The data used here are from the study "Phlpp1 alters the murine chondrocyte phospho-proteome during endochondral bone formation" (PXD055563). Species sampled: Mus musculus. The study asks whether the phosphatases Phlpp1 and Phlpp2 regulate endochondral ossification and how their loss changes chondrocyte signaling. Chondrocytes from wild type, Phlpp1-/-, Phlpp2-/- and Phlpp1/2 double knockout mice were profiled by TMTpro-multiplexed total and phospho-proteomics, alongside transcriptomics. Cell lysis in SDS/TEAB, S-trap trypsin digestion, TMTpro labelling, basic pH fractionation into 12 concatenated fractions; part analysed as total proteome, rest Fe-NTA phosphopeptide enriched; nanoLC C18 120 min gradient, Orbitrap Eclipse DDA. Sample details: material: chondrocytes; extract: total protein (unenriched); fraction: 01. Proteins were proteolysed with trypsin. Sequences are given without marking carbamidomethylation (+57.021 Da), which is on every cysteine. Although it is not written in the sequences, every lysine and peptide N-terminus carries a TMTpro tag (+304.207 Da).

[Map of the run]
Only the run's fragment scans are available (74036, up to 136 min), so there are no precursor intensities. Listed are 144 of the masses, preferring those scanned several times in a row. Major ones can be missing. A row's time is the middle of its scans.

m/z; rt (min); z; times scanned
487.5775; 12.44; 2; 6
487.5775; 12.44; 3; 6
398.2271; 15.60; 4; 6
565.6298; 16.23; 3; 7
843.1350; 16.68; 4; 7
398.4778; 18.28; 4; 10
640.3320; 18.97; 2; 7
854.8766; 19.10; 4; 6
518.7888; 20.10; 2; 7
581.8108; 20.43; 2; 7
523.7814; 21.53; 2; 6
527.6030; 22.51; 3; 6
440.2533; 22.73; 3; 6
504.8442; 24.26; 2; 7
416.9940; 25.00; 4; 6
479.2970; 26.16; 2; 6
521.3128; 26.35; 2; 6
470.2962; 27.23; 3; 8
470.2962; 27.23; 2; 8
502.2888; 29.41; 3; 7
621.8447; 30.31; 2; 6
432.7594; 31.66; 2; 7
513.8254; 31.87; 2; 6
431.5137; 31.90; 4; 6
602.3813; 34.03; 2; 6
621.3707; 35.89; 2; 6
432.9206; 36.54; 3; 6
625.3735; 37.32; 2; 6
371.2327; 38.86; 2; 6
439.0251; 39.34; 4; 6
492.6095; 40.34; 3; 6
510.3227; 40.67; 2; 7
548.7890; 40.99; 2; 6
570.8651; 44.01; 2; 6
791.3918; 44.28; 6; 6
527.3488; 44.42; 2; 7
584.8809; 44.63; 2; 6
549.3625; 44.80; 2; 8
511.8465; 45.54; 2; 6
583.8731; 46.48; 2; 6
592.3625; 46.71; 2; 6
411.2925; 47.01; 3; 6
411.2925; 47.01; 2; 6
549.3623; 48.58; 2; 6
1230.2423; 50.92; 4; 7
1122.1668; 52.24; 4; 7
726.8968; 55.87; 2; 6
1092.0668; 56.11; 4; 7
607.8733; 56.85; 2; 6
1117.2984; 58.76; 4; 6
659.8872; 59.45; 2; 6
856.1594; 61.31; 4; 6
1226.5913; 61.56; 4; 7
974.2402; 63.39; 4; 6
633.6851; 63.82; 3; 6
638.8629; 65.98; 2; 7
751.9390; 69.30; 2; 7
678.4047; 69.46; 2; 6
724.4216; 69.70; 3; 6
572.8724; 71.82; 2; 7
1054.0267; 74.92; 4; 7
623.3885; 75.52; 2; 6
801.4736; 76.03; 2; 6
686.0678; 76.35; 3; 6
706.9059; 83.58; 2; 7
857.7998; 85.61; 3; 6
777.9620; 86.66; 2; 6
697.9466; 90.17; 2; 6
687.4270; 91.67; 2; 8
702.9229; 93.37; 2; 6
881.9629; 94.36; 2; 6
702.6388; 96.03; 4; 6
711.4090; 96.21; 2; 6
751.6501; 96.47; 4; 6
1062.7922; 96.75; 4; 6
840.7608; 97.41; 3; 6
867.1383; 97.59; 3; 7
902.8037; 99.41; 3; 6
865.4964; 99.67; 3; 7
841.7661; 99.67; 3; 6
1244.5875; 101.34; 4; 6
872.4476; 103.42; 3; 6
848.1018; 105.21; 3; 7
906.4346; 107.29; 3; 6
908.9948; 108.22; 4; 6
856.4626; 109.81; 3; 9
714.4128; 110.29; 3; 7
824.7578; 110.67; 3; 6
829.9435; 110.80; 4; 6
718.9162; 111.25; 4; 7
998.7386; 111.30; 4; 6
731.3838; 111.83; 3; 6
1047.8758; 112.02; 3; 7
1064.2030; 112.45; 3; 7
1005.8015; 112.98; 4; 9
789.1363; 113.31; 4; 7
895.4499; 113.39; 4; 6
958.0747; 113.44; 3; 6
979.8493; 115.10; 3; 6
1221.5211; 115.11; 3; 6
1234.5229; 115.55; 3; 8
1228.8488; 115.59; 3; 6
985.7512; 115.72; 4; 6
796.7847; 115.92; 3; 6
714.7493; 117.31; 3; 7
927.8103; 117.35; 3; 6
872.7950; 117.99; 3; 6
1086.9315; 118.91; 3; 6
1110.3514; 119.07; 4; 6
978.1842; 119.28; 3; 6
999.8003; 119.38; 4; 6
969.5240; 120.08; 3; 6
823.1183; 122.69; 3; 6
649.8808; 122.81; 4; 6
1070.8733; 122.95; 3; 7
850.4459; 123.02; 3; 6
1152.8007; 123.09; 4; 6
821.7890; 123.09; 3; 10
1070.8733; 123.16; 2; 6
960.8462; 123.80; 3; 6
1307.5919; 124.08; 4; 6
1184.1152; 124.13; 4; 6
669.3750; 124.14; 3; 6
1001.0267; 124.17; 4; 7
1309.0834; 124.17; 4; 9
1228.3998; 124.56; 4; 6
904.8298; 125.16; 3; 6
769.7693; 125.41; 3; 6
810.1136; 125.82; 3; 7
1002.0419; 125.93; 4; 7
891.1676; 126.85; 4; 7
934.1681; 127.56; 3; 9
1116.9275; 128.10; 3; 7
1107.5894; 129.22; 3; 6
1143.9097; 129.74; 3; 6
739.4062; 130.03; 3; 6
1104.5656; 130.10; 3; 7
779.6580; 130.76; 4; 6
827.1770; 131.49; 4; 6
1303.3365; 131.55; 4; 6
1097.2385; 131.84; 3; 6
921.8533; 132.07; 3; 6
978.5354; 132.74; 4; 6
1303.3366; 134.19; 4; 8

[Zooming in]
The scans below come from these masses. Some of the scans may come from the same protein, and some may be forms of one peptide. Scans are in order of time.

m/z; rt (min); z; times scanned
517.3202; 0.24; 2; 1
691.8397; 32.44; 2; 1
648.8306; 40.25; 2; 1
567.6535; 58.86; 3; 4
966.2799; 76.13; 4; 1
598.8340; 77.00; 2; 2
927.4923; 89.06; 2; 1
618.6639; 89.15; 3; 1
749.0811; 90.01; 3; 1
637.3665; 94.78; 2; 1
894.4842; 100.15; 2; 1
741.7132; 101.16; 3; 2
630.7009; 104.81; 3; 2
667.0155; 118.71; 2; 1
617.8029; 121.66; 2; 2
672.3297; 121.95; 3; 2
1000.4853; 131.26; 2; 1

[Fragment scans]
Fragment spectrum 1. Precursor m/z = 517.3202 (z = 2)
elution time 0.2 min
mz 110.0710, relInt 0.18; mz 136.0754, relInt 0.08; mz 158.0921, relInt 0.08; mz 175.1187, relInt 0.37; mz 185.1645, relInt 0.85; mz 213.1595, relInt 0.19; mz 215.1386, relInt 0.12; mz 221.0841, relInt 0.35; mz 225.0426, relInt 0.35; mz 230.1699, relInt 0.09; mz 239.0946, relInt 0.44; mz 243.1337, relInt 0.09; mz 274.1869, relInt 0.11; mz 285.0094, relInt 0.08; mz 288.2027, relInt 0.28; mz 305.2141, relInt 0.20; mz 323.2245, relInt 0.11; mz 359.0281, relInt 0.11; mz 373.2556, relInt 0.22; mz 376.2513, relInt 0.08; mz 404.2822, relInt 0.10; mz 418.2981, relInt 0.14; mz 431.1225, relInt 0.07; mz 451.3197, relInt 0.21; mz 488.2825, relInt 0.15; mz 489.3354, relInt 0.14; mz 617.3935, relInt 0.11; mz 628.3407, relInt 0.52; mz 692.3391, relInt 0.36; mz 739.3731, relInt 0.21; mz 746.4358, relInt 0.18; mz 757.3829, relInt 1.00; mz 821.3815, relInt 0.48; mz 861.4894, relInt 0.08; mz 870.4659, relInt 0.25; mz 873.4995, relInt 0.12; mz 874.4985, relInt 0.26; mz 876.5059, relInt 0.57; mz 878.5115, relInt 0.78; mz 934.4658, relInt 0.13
Candidate sequences:
- AAVAELR (prob. 0.90)
Source protein: Threonylcarbamoyl-AMP synthase (Yrdc, Q3U5F4)
Fragment ions:
* 175.1187 = y1
* 288.2027 = y2
* 488.2825 = y4
* 376.2513 = b1
* 617.3935 = b4
* 746.4358 = b5
* 158.0921 = y1-NH3
* 305.2141 = intact tag

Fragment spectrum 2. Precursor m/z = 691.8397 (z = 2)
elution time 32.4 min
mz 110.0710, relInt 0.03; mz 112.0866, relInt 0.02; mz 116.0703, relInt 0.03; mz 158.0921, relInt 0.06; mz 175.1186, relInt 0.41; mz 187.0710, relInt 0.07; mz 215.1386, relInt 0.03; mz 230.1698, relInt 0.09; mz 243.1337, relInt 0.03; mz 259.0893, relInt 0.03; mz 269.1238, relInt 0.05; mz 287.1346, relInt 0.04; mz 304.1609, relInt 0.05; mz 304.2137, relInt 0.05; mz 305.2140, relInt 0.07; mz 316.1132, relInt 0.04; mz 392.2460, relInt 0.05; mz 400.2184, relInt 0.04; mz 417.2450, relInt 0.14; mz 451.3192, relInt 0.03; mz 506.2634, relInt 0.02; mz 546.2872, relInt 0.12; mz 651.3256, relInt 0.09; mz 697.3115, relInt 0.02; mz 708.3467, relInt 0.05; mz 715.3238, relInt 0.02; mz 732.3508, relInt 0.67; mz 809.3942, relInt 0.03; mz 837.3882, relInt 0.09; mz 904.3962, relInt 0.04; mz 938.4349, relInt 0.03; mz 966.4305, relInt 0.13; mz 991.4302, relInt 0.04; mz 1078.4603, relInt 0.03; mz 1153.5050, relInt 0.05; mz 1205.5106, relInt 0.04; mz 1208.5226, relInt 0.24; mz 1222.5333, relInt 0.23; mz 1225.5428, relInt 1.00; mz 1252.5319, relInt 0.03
Candidate sequences:
- SSGDGEELER (prob. 0.99)
Source protein: UDP-sugar transporter protein SLC35A5 (Slc35a5, Q921R7)
Fragment ions:
* 175.1186 = y1
* 304.1609 = y2
* 417.2450 = y3
* 546.2872 = y4
* 732.3508 = y6
* 904.3962 = y8
* 991.4302 = y9
* 392.2460 = b1
* 651.3256 = b4
* 708.3467 = b5
* 837.3882 = b6
* 966.4305 = b7
* 158.0921 = y1-NH3
* 287.1346 = y2-NH3
* 400.2184 = y3-NH3
* 715.3238 = y6-NH3
* 809.3942 = a6
* 938.4349 = a7
* 187.0710 = GE internal
* 215.1386 = EL-CO internal
* 243.1337 = EL internal
* 316.1132 = GEE internal
* 112.0866 = imm(R-NH3)
* 305.2140 = intact tag

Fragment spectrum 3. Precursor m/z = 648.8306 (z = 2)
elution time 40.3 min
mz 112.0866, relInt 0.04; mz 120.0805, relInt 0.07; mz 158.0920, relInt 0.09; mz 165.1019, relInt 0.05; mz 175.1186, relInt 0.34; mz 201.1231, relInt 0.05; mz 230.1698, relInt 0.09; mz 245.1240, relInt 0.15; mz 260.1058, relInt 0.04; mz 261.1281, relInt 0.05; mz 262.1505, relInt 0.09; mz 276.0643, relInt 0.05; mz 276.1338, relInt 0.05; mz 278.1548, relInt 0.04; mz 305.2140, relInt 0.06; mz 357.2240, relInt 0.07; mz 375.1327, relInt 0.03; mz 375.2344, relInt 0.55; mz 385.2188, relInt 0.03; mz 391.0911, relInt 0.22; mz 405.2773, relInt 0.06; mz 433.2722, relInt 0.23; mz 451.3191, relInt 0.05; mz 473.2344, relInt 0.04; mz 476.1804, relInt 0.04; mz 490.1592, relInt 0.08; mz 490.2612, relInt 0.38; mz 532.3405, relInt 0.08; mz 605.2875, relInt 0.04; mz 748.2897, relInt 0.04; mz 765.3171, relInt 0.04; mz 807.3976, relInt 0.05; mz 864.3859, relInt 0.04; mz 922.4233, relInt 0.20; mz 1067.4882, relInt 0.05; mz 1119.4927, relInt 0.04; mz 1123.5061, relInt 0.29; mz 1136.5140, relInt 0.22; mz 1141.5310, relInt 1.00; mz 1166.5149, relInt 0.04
Candidate sequences:
- QVCDDISR (prob. 0.99)
Source protein: Steroid receptor RNA activator 1 (Sra1, Q80VJ2)
Fragment ions:
* 175.1186 = y1
* 262.1505 = y2
* 375.2344 = y3
* 490.2612 = y4
* 605.2875 = y5
* 765.3171 = y6
* 864.3859 = y7
* 433.2722 = b1
* 532.3405 = b2
* 807.3976 = b4
* 922.4233 = b5
* 158.0920 = y1-NH3
* 245.1240 = y2-NH3
* 357.2240 = y3-H2O
* 473.2344 = y4-NH3
* 748.2897 = y6-NH3
* 405.2773 = a1
* 201.1231 = IS internal
* 260.1058 = VC internal
* 276.0643 = CD internal
* 375.1327 = VCD internal
* 391.0911 = CDD internal
* 490.1592 = VCDD internal
* 112.0866 = imm(R-NH3)
* 305.2140 = intact tag

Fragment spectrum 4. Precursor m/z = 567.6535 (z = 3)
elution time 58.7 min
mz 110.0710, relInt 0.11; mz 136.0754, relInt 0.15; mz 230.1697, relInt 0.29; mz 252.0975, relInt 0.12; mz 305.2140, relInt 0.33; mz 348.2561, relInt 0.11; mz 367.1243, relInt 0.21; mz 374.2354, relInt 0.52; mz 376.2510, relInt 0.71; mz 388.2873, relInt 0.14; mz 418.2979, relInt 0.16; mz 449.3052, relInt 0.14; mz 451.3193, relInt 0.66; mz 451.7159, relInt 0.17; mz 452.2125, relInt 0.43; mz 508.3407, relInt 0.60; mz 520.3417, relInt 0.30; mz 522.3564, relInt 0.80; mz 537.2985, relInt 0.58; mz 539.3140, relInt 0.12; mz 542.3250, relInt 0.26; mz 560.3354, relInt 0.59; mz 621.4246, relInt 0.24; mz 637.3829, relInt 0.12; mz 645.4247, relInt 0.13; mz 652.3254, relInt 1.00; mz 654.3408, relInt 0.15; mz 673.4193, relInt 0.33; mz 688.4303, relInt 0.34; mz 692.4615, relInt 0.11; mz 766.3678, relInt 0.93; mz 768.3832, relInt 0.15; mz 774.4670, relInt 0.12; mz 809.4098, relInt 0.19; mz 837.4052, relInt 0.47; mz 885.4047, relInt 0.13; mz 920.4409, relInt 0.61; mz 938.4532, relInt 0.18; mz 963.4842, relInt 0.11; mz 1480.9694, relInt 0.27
Candidate sequences:
- APSLTSDSEGK isolated at M+1 (prob. 0.99)
Source protein: Protein transport protein Sec16A (Sec16a, E9QAT4)
Fragment ions:
* 451.3193 = y1
* 508.3407 = y2
* 637.3829 = y3
* 376.2510 = b1
* 560.3354 = b3
* 673.4193 = b4
* 774.4670 = b5
* 654.3408 = y10-NH3^2+
* 542.3250 = b3-H2O
* 348.2561 = a1
* 645.4247 = a4
* 305.2140 = intact tag

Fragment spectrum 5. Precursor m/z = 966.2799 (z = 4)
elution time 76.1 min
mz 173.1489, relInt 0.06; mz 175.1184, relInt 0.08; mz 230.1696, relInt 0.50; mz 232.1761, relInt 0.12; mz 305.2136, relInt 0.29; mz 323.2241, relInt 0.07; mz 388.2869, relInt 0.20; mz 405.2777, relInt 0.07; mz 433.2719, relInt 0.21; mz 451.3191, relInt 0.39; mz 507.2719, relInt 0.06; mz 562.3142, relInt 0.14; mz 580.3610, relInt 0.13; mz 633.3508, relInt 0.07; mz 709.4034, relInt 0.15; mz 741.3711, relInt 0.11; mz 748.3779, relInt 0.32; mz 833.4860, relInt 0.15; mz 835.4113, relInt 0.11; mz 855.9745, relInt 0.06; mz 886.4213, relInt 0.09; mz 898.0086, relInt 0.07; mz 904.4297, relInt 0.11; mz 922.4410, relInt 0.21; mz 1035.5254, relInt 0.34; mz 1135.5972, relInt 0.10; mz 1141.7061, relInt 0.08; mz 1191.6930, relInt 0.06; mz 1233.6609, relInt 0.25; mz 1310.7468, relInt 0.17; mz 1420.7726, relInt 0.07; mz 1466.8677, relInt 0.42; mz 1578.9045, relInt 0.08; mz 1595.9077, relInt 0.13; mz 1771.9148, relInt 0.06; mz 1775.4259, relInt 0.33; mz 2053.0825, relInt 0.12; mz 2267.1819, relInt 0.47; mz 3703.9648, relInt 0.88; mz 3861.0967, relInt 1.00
Candidate sequences:
- QEADSSLVVKEEEVDEPEVKEEK (prob. 0.99)
Source protein: Box C/D snoRNA protein 1 (Znhit6, Q3UFB2)
Fragment ions:
* 451.3191 = y1
* 580.3610 = y2
* 709.4034 = y3
* 1141.7061 = y4
* 1466.8677 = y7
* 1595.9077 = y8
* 855.9745 = y9^2+
* 433.2719 = b1
* 562.3142 = b2
* 633.3508 = b3
* 748.3779 = b4
* 835.4113 = b5
* 922.4410 = b6
* 1035.5254 = b7
* 1233.6609 = b9
* 833.4860 = b10^2+
* 898.0086 = b11^2+
* 2053.0825 = b13
* 2267.1819 = b15
* 904.4297 = b6-H2O
* 405.2777 = a1
* 305.2136 = intact tag

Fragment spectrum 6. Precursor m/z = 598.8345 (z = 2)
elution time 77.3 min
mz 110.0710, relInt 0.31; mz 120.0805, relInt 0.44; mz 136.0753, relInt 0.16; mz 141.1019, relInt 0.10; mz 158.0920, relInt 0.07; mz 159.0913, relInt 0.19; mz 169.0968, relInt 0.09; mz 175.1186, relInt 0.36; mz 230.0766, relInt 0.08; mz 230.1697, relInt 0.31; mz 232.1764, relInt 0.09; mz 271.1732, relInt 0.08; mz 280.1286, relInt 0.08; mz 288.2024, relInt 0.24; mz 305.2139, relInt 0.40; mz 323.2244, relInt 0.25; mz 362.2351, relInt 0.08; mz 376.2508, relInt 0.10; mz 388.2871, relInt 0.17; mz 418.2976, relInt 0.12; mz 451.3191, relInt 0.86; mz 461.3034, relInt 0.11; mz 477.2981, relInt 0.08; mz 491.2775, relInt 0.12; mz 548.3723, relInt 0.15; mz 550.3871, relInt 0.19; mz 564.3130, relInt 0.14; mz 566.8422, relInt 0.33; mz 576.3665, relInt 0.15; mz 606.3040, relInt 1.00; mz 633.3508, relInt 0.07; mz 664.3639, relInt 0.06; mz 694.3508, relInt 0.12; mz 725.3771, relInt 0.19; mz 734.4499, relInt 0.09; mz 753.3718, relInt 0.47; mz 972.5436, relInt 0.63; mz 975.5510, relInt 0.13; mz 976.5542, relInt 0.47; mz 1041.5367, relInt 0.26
Candidate sequences: no reliable match

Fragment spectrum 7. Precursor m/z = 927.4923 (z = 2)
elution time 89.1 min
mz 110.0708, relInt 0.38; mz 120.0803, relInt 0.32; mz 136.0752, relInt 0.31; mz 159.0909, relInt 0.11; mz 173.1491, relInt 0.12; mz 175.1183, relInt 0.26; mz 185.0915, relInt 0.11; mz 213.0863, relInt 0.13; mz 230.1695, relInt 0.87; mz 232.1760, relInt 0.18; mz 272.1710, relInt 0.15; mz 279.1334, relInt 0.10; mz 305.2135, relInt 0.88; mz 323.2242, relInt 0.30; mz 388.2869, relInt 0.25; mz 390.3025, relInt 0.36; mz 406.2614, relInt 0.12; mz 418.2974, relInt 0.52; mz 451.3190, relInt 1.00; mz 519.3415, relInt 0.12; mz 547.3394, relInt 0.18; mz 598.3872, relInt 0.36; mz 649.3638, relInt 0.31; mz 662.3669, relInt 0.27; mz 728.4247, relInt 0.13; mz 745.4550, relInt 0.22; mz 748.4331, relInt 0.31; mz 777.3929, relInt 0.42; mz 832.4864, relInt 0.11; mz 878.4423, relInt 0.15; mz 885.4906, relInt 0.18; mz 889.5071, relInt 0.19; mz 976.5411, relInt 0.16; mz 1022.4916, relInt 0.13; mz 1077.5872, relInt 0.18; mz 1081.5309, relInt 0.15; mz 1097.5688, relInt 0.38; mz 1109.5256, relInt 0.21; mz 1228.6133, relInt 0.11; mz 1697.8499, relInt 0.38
Candidate sequences:
- LEDDTSGSFFK (prob. 0.99)
Source protein: Protein transport protein Sec16A (Sec16a, E9QAT4)
Fragment ions:
* 451.3190 = y1
* 598.3872 = y2
* 745.4550 = y3
* 832.4864 = y4
* 889.5071 = y5
* 976.5411 = y6
* 1077.5872 = y7
* 418.2974 = b1
* 547.3394 = b2
* 662.3669 = b3
* 777.3929 = b4
* 878.4423 = b5
* 1022.4916 = b7
* 1109.5256 = b8
* 728.4247 = y3-NH3
* 390.3025 = a1
* 519.3415 = a2
* 1081.5309 = a8
* 120.0803 = imm(F)
* 305.2135 = intact tag

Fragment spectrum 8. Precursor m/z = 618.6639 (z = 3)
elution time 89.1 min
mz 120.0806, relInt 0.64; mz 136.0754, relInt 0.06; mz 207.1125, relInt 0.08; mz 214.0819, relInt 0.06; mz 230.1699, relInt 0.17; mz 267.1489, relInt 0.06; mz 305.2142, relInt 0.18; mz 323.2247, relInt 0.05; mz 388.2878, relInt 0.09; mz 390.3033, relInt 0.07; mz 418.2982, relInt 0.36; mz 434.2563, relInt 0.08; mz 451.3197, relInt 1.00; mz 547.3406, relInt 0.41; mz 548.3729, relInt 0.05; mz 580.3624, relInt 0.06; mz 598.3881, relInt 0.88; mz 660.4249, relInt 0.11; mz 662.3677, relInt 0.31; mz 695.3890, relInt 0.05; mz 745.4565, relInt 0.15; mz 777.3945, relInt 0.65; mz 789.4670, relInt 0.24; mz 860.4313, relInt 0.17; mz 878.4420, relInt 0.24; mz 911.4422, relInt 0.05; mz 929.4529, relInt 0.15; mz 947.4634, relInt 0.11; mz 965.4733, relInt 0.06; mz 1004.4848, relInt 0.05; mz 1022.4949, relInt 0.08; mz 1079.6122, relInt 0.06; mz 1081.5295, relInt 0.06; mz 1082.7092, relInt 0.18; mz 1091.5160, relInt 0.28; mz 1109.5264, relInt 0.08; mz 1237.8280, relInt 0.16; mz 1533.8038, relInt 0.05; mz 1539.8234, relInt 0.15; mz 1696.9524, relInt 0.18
Same neutral mass as scan 7, in a different charge state and at about the same time. The peaks in common include scan 7's b3, b4, b5, b7, b8, y1, y2 and y3.
Candidate sequences:
- LEDDTSGSFFK (prob. 0.99)
Source protein: Protein transport protein Sec16A (Sec16a, E9QAT4)
Fragment ions:
* 451.3197 = y1
* 598.3881 = y2
* 745.4565 = y3
* 418.2982 = b1
* 547.3406 = b2
* 662.3677 = b3
* 777.3945 = b4
* 878.4420 = b5
* 965.4733 = b6
* 1022.4949 = b7
* 1109.5264 = b8
* 860.4313 = b5-H2O
* 947.4634 = b6-H2O
* 1004.4848 = b7-H2O
* 1091.5160 = b8-H2O
* 390.3033 = a1
* 1081.5295 = a8
* 120.0806 = imm(F)
* 305.2142 = intact tag

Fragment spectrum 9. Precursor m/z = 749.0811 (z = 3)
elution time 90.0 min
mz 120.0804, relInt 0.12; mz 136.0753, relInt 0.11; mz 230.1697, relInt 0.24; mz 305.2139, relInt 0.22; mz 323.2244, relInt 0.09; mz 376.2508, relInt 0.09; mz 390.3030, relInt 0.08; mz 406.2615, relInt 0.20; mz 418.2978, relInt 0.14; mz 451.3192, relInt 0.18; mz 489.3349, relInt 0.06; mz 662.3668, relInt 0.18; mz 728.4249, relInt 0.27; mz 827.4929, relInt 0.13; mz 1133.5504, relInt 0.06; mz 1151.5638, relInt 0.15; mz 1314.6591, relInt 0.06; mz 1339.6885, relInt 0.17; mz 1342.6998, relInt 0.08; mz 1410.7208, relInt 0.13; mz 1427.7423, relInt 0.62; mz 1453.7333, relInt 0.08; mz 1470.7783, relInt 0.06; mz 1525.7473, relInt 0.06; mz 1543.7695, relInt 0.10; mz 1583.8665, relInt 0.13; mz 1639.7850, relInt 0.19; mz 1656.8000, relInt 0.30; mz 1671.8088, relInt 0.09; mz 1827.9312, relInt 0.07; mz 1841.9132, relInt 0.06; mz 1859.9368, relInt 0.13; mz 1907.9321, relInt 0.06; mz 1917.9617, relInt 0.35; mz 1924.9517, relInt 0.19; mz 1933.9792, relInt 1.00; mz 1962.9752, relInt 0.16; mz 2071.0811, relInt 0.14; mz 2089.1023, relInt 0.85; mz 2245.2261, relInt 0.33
Candidate sequences: no reliable match

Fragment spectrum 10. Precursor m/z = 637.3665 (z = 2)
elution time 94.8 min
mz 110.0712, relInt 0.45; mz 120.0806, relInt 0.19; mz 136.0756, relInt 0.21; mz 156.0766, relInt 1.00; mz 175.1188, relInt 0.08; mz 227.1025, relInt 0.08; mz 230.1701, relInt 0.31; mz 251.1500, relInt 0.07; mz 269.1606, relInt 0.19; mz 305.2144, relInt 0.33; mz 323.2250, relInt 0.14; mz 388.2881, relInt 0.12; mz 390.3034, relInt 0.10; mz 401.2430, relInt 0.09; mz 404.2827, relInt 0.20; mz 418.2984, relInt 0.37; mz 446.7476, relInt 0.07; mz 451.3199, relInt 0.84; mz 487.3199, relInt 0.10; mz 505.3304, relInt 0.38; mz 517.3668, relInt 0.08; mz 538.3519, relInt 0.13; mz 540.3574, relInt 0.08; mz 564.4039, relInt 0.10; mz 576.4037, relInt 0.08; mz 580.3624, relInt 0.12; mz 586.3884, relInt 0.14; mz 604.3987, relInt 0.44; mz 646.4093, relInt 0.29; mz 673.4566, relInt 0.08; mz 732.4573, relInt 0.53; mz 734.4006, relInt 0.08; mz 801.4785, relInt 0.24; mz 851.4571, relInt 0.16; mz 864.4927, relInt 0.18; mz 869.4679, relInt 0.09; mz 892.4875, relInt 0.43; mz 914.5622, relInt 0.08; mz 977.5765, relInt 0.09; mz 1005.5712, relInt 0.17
Candidate sequences:
- LSVQCLLH (prob. 0.99)
Source protein: Glutathione S-transferase theta-3 (Gstt3, Q99L20)
Fragment ions:
* 156.0766 = y1
* 269.1606 = y2
* 418.2984 = b1
* 505.3304 = b2
* 604.3987 = b3
* 732.4573 = b4
* 892.4875 = b5
* 1005.5712 = b6
* 251.1500 = y2-H2O
* 487.3199 = b2-H2O
* 586.3884 = b3-H2O
* 390.3034 = a1
* 576.4037 = a3
* 864.4927 = a5
* 977.5765 = a6
* 110.0712 = imm(H)
* 305.2144 = intact tag

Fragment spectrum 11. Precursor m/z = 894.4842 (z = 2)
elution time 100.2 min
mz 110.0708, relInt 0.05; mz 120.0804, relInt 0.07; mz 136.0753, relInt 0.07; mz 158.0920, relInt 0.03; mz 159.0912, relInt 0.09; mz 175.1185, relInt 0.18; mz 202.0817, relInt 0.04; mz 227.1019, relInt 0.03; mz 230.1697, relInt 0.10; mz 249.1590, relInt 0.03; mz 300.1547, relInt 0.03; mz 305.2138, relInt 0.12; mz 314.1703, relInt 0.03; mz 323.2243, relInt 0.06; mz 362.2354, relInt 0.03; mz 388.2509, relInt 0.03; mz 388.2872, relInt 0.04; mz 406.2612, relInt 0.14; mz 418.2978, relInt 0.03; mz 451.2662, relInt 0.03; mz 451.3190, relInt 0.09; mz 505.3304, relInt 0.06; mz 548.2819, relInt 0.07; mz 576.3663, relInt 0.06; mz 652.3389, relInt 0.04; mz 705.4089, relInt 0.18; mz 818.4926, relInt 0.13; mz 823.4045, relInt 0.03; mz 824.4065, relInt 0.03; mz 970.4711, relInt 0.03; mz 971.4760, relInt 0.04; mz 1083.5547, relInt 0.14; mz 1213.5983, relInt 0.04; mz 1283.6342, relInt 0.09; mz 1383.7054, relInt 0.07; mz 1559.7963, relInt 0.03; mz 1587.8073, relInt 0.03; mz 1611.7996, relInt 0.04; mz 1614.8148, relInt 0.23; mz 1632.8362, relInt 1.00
Candidate sequences:
- TVAEIFGNSNYLR (prob. 0.99)
Source protein: 26S proteasome non-ATPase regulatory subunit 5 (Psmd5, Q8BJY1)
Fragment ions:
* 175.1185 = y1
* 451.2662 = y3
* 652.3389 = y5
* 823.4045 = y7
* 970.4711 = y8
* 1083.5547 = y9
* 1283.6342 = y11
* 406.2612 = b1
* 505.3304 = b2
* 576.3663 = b3
* 705.4089 = b4
* 818.4926 = b5
* 158.0920 = y1-NH3
* 548.2819 = y4-NH3
* 300.1547 = VAE internal
* 314.1703 = AEI internal
* 120.0804 = imm(F)
* 136.0753 = imm(Y)
* 305.2138 = intact tag
* 971.4760 = y8 iso1

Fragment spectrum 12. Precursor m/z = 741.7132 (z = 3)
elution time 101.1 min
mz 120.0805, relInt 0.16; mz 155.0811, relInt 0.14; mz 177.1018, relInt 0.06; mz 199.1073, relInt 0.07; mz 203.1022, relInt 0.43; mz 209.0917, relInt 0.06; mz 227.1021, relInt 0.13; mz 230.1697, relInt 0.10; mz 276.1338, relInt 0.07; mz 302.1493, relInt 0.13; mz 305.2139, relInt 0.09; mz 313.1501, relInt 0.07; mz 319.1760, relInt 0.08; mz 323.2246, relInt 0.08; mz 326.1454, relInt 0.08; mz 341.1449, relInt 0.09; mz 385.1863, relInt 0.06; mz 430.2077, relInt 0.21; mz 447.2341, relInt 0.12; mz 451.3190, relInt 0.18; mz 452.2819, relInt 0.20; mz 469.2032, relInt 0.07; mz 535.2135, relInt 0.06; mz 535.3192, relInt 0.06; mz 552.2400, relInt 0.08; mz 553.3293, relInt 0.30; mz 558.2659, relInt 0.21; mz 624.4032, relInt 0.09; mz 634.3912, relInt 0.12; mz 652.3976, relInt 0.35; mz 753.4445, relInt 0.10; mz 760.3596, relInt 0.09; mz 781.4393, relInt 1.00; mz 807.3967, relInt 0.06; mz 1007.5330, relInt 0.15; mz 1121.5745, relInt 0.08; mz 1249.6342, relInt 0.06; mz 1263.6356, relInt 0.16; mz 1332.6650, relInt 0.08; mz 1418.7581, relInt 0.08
Candidate sequences:
- FTVEPENQTIPGFQQPS (prob. 0.99)
Source protein: Steroid receptor RNA activator 1 (Sra1, Q80VJ2)
Fragment ions:
* 203.1022 = y2
* 760.3596 = y7
* 452.2819 = b1
* 553.3293 = b2
* 652.3976 = b3
* 781.4393 = b4
* 1007.5330 = b6
* 1121.5745 = b7
* 1249.6342 = b8
* 313.1501 = y3-H2O
* 535.3192 = b2-H2O
* 634.3912 = b3-H2O
* 1332.6650 = b9-H2O
* 624.4032 = a3
* 753.4445 = a4
* 155.0811 = PG internal
* 199.1073 = EP-CO internal
* 209.0917 = EP-H2O internal
* 227.1021 = EP internal
* 276.1338 = FQ internal
* 302.1493 = PGF internal
* 341.1449 = PEN internal
* 430.2077 = PGFQ internal
* 469.2032 = PENQ internal
* 558.2659 = PGFQQ internal
* 120.0805 = imm(F)
* 305.2139 = intact tag

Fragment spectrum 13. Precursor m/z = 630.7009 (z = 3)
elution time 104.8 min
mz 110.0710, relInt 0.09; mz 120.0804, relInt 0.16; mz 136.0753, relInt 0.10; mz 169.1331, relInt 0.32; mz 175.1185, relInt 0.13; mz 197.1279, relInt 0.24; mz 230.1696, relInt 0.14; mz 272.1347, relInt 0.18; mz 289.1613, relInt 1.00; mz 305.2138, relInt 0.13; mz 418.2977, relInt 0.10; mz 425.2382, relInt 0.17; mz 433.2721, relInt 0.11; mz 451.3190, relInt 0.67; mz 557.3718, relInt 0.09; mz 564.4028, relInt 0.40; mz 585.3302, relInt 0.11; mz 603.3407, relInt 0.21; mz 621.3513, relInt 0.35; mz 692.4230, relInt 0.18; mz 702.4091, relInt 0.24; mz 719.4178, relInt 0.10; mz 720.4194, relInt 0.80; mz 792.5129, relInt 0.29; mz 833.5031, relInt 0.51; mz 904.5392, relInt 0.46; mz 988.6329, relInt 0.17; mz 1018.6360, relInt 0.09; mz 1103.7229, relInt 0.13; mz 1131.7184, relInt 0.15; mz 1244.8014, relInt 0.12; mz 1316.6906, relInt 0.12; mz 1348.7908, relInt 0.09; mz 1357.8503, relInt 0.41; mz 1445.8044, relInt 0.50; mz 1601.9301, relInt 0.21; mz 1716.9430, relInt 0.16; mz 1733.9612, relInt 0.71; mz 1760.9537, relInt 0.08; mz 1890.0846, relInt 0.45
Candidate sequences:
- LRPLFSLLNQN[Deamidated]NR (prob. 0.95)
Source protein: 26S proteasome non-ATPase regulatory subunit 5 (Psmd5, Q8BJY1)
Fragment ions:
* 175.1185 = y1
* 289.1613 = y2
* 1316.6906 = y11
* 418.2977 = b1
* 1018.6360 = b6
* 1131.7184 = b7
* 1244.8014 = b8
* 1601.9301 = b11
* 272.1347 = y2-NH3
* 557.3718 = b2-NH3
* 1103.7229 = a7
* 1890.0846 = prec
* 120.0804 = imm(F)
* 305.2138 = intact tag

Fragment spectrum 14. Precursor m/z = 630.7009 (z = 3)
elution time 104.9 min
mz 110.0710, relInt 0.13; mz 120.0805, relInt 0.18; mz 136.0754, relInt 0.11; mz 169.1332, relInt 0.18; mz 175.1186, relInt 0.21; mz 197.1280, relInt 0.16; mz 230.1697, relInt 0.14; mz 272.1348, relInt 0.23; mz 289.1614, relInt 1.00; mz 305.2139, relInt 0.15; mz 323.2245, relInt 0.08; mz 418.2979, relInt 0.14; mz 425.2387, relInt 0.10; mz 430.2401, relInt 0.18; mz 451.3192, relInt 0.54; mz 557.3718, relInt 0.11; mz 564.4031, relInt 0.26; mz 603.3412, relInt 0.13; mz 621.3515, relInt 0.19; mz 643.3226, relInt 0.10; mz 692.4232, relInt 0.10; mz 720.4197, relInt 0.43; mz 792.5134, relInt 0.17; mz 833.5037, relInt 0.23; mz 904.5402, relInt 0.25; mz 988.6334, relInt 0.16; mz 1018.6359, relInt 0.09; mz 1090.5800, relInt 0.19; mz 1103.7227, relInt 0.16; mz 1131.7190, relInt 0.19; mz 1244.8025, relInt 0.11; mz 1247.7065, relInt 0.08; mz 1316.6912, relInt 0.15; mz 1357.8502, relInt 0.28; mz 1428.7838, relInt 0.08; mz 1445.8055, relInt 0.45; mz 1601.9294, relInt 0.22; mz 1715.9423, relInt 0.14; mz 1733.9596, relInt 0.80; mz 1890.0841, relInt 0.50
The same precursor as scan 13 and at about the same time. The peaks in common include scan 13's b1, b6, b7, b8, b11, y1, y2 and y11.
Candidate sequences:
- LRPLFSLLNQN[Deamidated]NR (prob. 0.95)
Source protein: 26S proteasome non-ATPase regulatory subunit 5 (Psmd5, Q8BJY1)
Fragment ions:
* 175.1186 = y1
* 289.1614 = y2
* 1316.6912 = y11
* 418.2979 = b1
* 1018.6359 = b6
* 1131.7190 = b7
* 1244.8025 = b8
* 1601.9294 = b11
* 272.1348 = y2-NH3
* 557.3718 = b2-NH3
* 1103.7227 = a7
* 1890.0841 = prec
* 120.0805 = imm(F)
* 305.2139 = intact tag

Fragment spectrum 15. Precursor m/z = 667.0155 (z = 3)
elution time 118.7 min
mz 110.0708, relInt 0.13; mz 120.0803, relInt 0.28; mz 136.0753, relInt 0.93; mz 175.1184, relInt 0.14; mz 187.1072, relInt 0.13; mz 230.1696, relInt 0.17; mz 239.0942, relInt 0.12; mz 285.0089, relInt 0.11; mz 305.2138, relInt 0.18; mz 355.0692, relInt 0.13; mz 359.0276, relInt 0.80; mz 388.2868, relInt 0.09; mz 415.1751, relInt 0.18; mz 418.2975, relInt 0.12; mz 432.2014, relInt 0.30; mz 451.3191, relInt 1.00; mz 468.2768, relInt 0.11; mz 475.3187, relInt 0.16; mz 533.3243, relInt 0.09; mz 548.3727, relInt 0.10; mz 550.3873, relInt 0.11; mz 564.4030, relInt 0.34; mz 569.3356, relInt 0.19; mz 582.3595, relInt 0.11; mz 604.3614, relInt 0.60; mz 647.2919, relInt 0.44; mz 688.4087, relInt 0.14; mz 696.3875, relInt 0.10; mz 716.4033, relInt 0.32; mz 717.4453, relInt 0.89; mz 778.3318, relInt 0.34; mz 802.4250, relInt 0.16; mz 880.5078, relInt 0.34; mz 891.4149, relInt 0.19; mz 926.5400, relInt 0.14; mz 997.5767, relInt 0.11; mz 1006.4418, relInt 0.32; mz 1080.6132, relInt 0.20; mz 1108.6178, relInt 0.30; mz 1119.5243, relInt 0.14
Candidate sequences:
- GLELYLDLMSQPCR (prob. 0.98)
Source protein: Glutathione S-transferase theta-3 (Gstt3, Q99L20)
Fragment ions:
* 175.1184 = y1
* 432.2014 = y3
* 647.2919 = y5
* 778.3318 = y6
* 891.4149 = y7
* 1006.4418 = y8
* 1119.5243 = y9
* 475.3187 = b2
* 604.3614 = b3
* 717.4453 = b4
* 880.5078 = b5
* 1108.6178 = b7
* 415.1751 = y3-NH3
* 136.0753 = imm(Y)
* 305.2138 = intact tag

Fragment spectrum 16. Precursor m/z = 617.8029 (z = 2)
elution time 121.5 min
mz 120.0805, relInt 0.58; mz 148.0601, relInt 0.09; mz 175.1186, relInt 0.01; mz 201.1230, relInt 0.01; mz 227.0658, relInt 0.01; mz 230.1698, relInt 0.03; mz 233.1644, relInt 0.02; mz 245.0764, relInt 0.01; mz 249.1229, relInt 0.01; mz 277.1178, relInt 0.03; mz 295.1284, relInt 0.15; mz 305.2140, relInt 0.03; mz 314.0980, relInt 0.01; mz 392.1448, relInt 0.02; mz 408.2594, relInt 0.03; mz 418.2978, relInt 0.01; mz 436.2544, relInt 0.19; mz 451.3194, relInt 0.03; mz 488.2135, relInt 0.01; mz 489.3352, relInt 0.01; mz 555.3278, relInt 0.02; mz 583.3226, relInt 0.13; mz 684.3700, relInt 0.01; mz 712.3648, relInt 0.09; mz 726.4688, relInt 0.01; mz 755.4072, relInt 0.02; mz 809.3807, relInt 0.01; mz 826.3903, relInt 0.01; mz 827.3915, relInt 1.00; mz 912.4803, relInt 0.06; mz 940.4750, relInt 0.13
Candidate sequences:
- MFEDLFE (prob. 0.99)
Source protein: General transcription factor IIE subunit 1 (Gtf2e1, Q9D0D5)
Fragment ions:
* 148.0601 = y1
* 295.1284 = y2
* 436.2544 = b1
* 583.3226 = b2
* 712.3648 = b3
* 827.3915 = b4
* 940.4750 = b5
* 277.1178 = y2-H2O
* 809.3807 = b4-H2O
* 408.2594 = a1
* 555.3278 = a2
* 684.3700 = a3
* 912.4803 = a5
* 227.0658 = ED-H2O internal
* 245.0764 = ED internal
* 392.1448 = FED internal
* 120.0805 = imm(F)
* 305.2140 = intact tag

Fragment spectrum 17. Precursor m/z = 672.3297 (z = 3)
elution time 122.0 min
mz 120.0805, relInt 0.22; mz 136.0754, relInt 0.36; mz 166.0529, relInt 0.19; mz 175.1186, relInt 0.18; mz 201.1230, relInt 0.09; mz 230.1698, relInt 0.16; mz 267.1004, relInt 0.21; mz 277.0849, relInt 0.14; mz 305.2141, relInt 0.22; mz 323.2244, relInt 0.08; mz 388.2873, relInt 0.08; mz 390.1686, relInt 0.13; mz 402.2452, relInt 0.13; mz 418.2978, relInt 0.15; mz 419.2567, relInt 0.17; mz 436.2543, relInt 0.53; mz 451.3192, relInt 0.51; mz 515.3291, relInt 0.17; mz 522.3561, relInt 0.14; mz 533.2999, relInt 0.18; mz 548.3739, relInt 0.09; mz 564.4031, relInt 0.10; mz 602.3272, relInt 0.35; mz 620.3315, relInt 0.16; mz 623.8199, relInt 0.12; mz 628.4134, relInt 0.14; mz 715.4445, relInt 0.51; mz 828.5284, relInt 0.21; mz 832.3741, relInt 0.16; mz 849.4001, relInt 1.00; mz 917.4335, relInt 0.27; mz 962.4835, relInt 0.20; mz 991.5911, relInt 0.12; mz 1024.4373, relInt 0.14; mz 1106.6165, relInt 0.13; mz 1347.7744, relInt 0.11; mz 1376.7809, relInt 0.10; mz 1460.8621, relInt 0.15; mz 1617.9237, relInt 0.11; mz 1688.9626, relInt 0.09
Candidate sequences:
- NNSNDIVNAIM[Oxidation]ELTM[Oxidation] (prob. 0.99)
Source protein: Nascent polypeptide-associated complex subunit alpha (Naca, Q60817)
Fragment ions:
* 166.0529 = y1
* 267.1004 = y2
* 419.2567 = b1
* 533.2999 = b2
* 620.3315 = b3
* 849.4001 = b5
* 962.4835 = b6
* 832.3741 = b5-NH3
* 390.1686 = IM[Oxidation]E internal
* 305.2141 = intact tag

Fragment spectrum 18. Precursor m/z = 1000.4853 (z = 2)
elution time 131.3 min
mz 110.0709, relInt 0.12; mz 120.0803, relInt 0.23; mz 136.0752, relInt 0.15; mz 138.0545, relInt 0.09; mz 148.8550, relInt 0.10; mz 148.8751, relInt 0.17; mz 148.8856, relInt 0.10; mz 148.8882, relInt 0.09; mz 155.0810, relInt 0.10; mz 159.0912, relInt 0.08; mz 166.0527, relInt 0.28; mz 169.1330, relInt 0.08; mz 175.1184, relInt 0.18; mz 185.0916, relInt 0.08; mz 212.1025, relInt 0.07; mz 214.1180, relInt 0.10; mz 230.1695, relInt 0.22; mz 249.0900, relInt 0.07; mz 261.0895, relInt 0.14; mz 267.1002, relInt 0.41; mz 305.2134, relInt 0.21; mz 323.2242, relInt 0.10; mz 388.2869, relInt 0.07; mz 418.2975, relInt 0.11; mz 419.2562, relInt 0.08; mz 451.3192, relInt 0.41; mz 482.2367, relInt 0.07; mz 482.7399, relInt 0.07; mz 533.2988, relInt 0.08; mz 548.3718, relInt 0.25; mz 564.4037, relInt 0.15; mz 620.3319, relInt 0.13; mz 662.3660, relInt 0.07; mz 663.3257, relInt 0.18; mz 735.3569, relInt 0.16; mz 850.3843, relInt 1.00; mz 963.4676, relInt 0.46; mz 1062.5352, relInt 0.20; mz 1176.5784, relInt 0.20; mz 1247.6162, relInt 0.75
Compared with scan 17, this peptide measures about 15.01 Da lighter. Shared peaks include scan 17's b1, b2, b3, y1 and y2.
Candidate sequences:
- NNSN[Deamidated]DIVNAIMELTM[Oxidation] (prob. 0.99)
Source protein: Nascent polypeptide-associated complex subunit alpha (Naca, Q60817)
Fragment ions:
* 166.0527 = y1
* 267.1002 = y2
* 419.2562 = b1
* 533.2988 = b2
* 620.3319 = b3
* 735.3569 = b4
* 850.3843 = b5
* 963.4676 = b6
* 1062.5352 = b7
* 1176.5784 = b8
* 1247.6162 = b9
* 249.0900 = y2-H2O
* 214.1180 = VN internal
* 261.0895 = ME internal
* 305.2134 = intact tag

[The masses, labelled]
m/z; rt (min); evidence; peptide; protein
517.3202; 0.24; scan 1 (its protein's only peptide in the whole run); AAVAELR; Yrdc (rests on one peptide)
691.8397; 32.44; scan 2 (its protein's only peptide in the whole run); SSGDGEELER; Slc35a5 (rests on one peptide)
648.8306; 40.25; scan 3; QVCDDISR; Sra1
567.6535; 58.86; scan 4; APSLTSDSEGK isolated at M+1; Sec16a
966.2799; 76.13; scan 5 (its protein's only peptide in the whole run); QEADSSLVVKEEEVDEPEVKEEK; Znhit6 (rests on one peptide)
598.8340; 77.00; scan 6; unlabelled; -
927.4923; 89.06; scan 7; LEDDTSGSFFK; Sec16a
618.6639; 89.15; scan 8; LEDDTSGSFFK; Sec16a
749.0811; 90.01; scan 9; unlabelled; -
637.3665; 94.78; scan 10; LSVQCLLH; Gstt3
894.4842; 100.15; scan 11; TVAEIFGNSNYLR; Psmd5
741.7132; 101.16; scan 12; FTVEPENQTIPGFQQPS; Sra1
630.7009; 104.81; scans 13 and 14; LRPLFSLLNQN[Deamidated]NR; Psmd5
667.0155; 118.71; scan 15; GLELYLDLMSQPCR; Gstt3
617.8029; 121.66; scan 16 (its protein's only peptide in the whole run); MFEDLFE; Gtf2e1 (rests on one peptide)
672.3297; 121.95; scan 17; NNSNDIVNAIM[Oxidation]ELTM[Oxidation]; Naca
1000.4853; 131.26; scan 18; NNSN[Deamidated]DIVNAIMELTM[Oxidation]; Naca

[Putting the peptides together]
- Scans 3 and 12: 2 peptides of Steroid receptor RNA activator 1 (Sra1, Q80VJ2). These scans cover residues 118-125 and 204-220 of its 220 residues.
- Scans 4, 7 and 8: 2 peptides of Protein transport protein Sec16A (Sec16a, E9QAT4). These scans cover residues 576-586 and 2099-2109 of its 2357 residues.
- Scans 10 and 15: 2 peptides of Glutathione S-transferase theta-3 (Gstt3, Q99L20). These scans cover residues 2-15 and 234-241 of its 241 residues.
- Scans 11, 13 and 14: 2 peptides of 26S proteasome non-ATPase regulatory subunit 5 (Psmd5, Q8BJY1). These scans cover residues 46-58 and 468-480 of its 504 residues.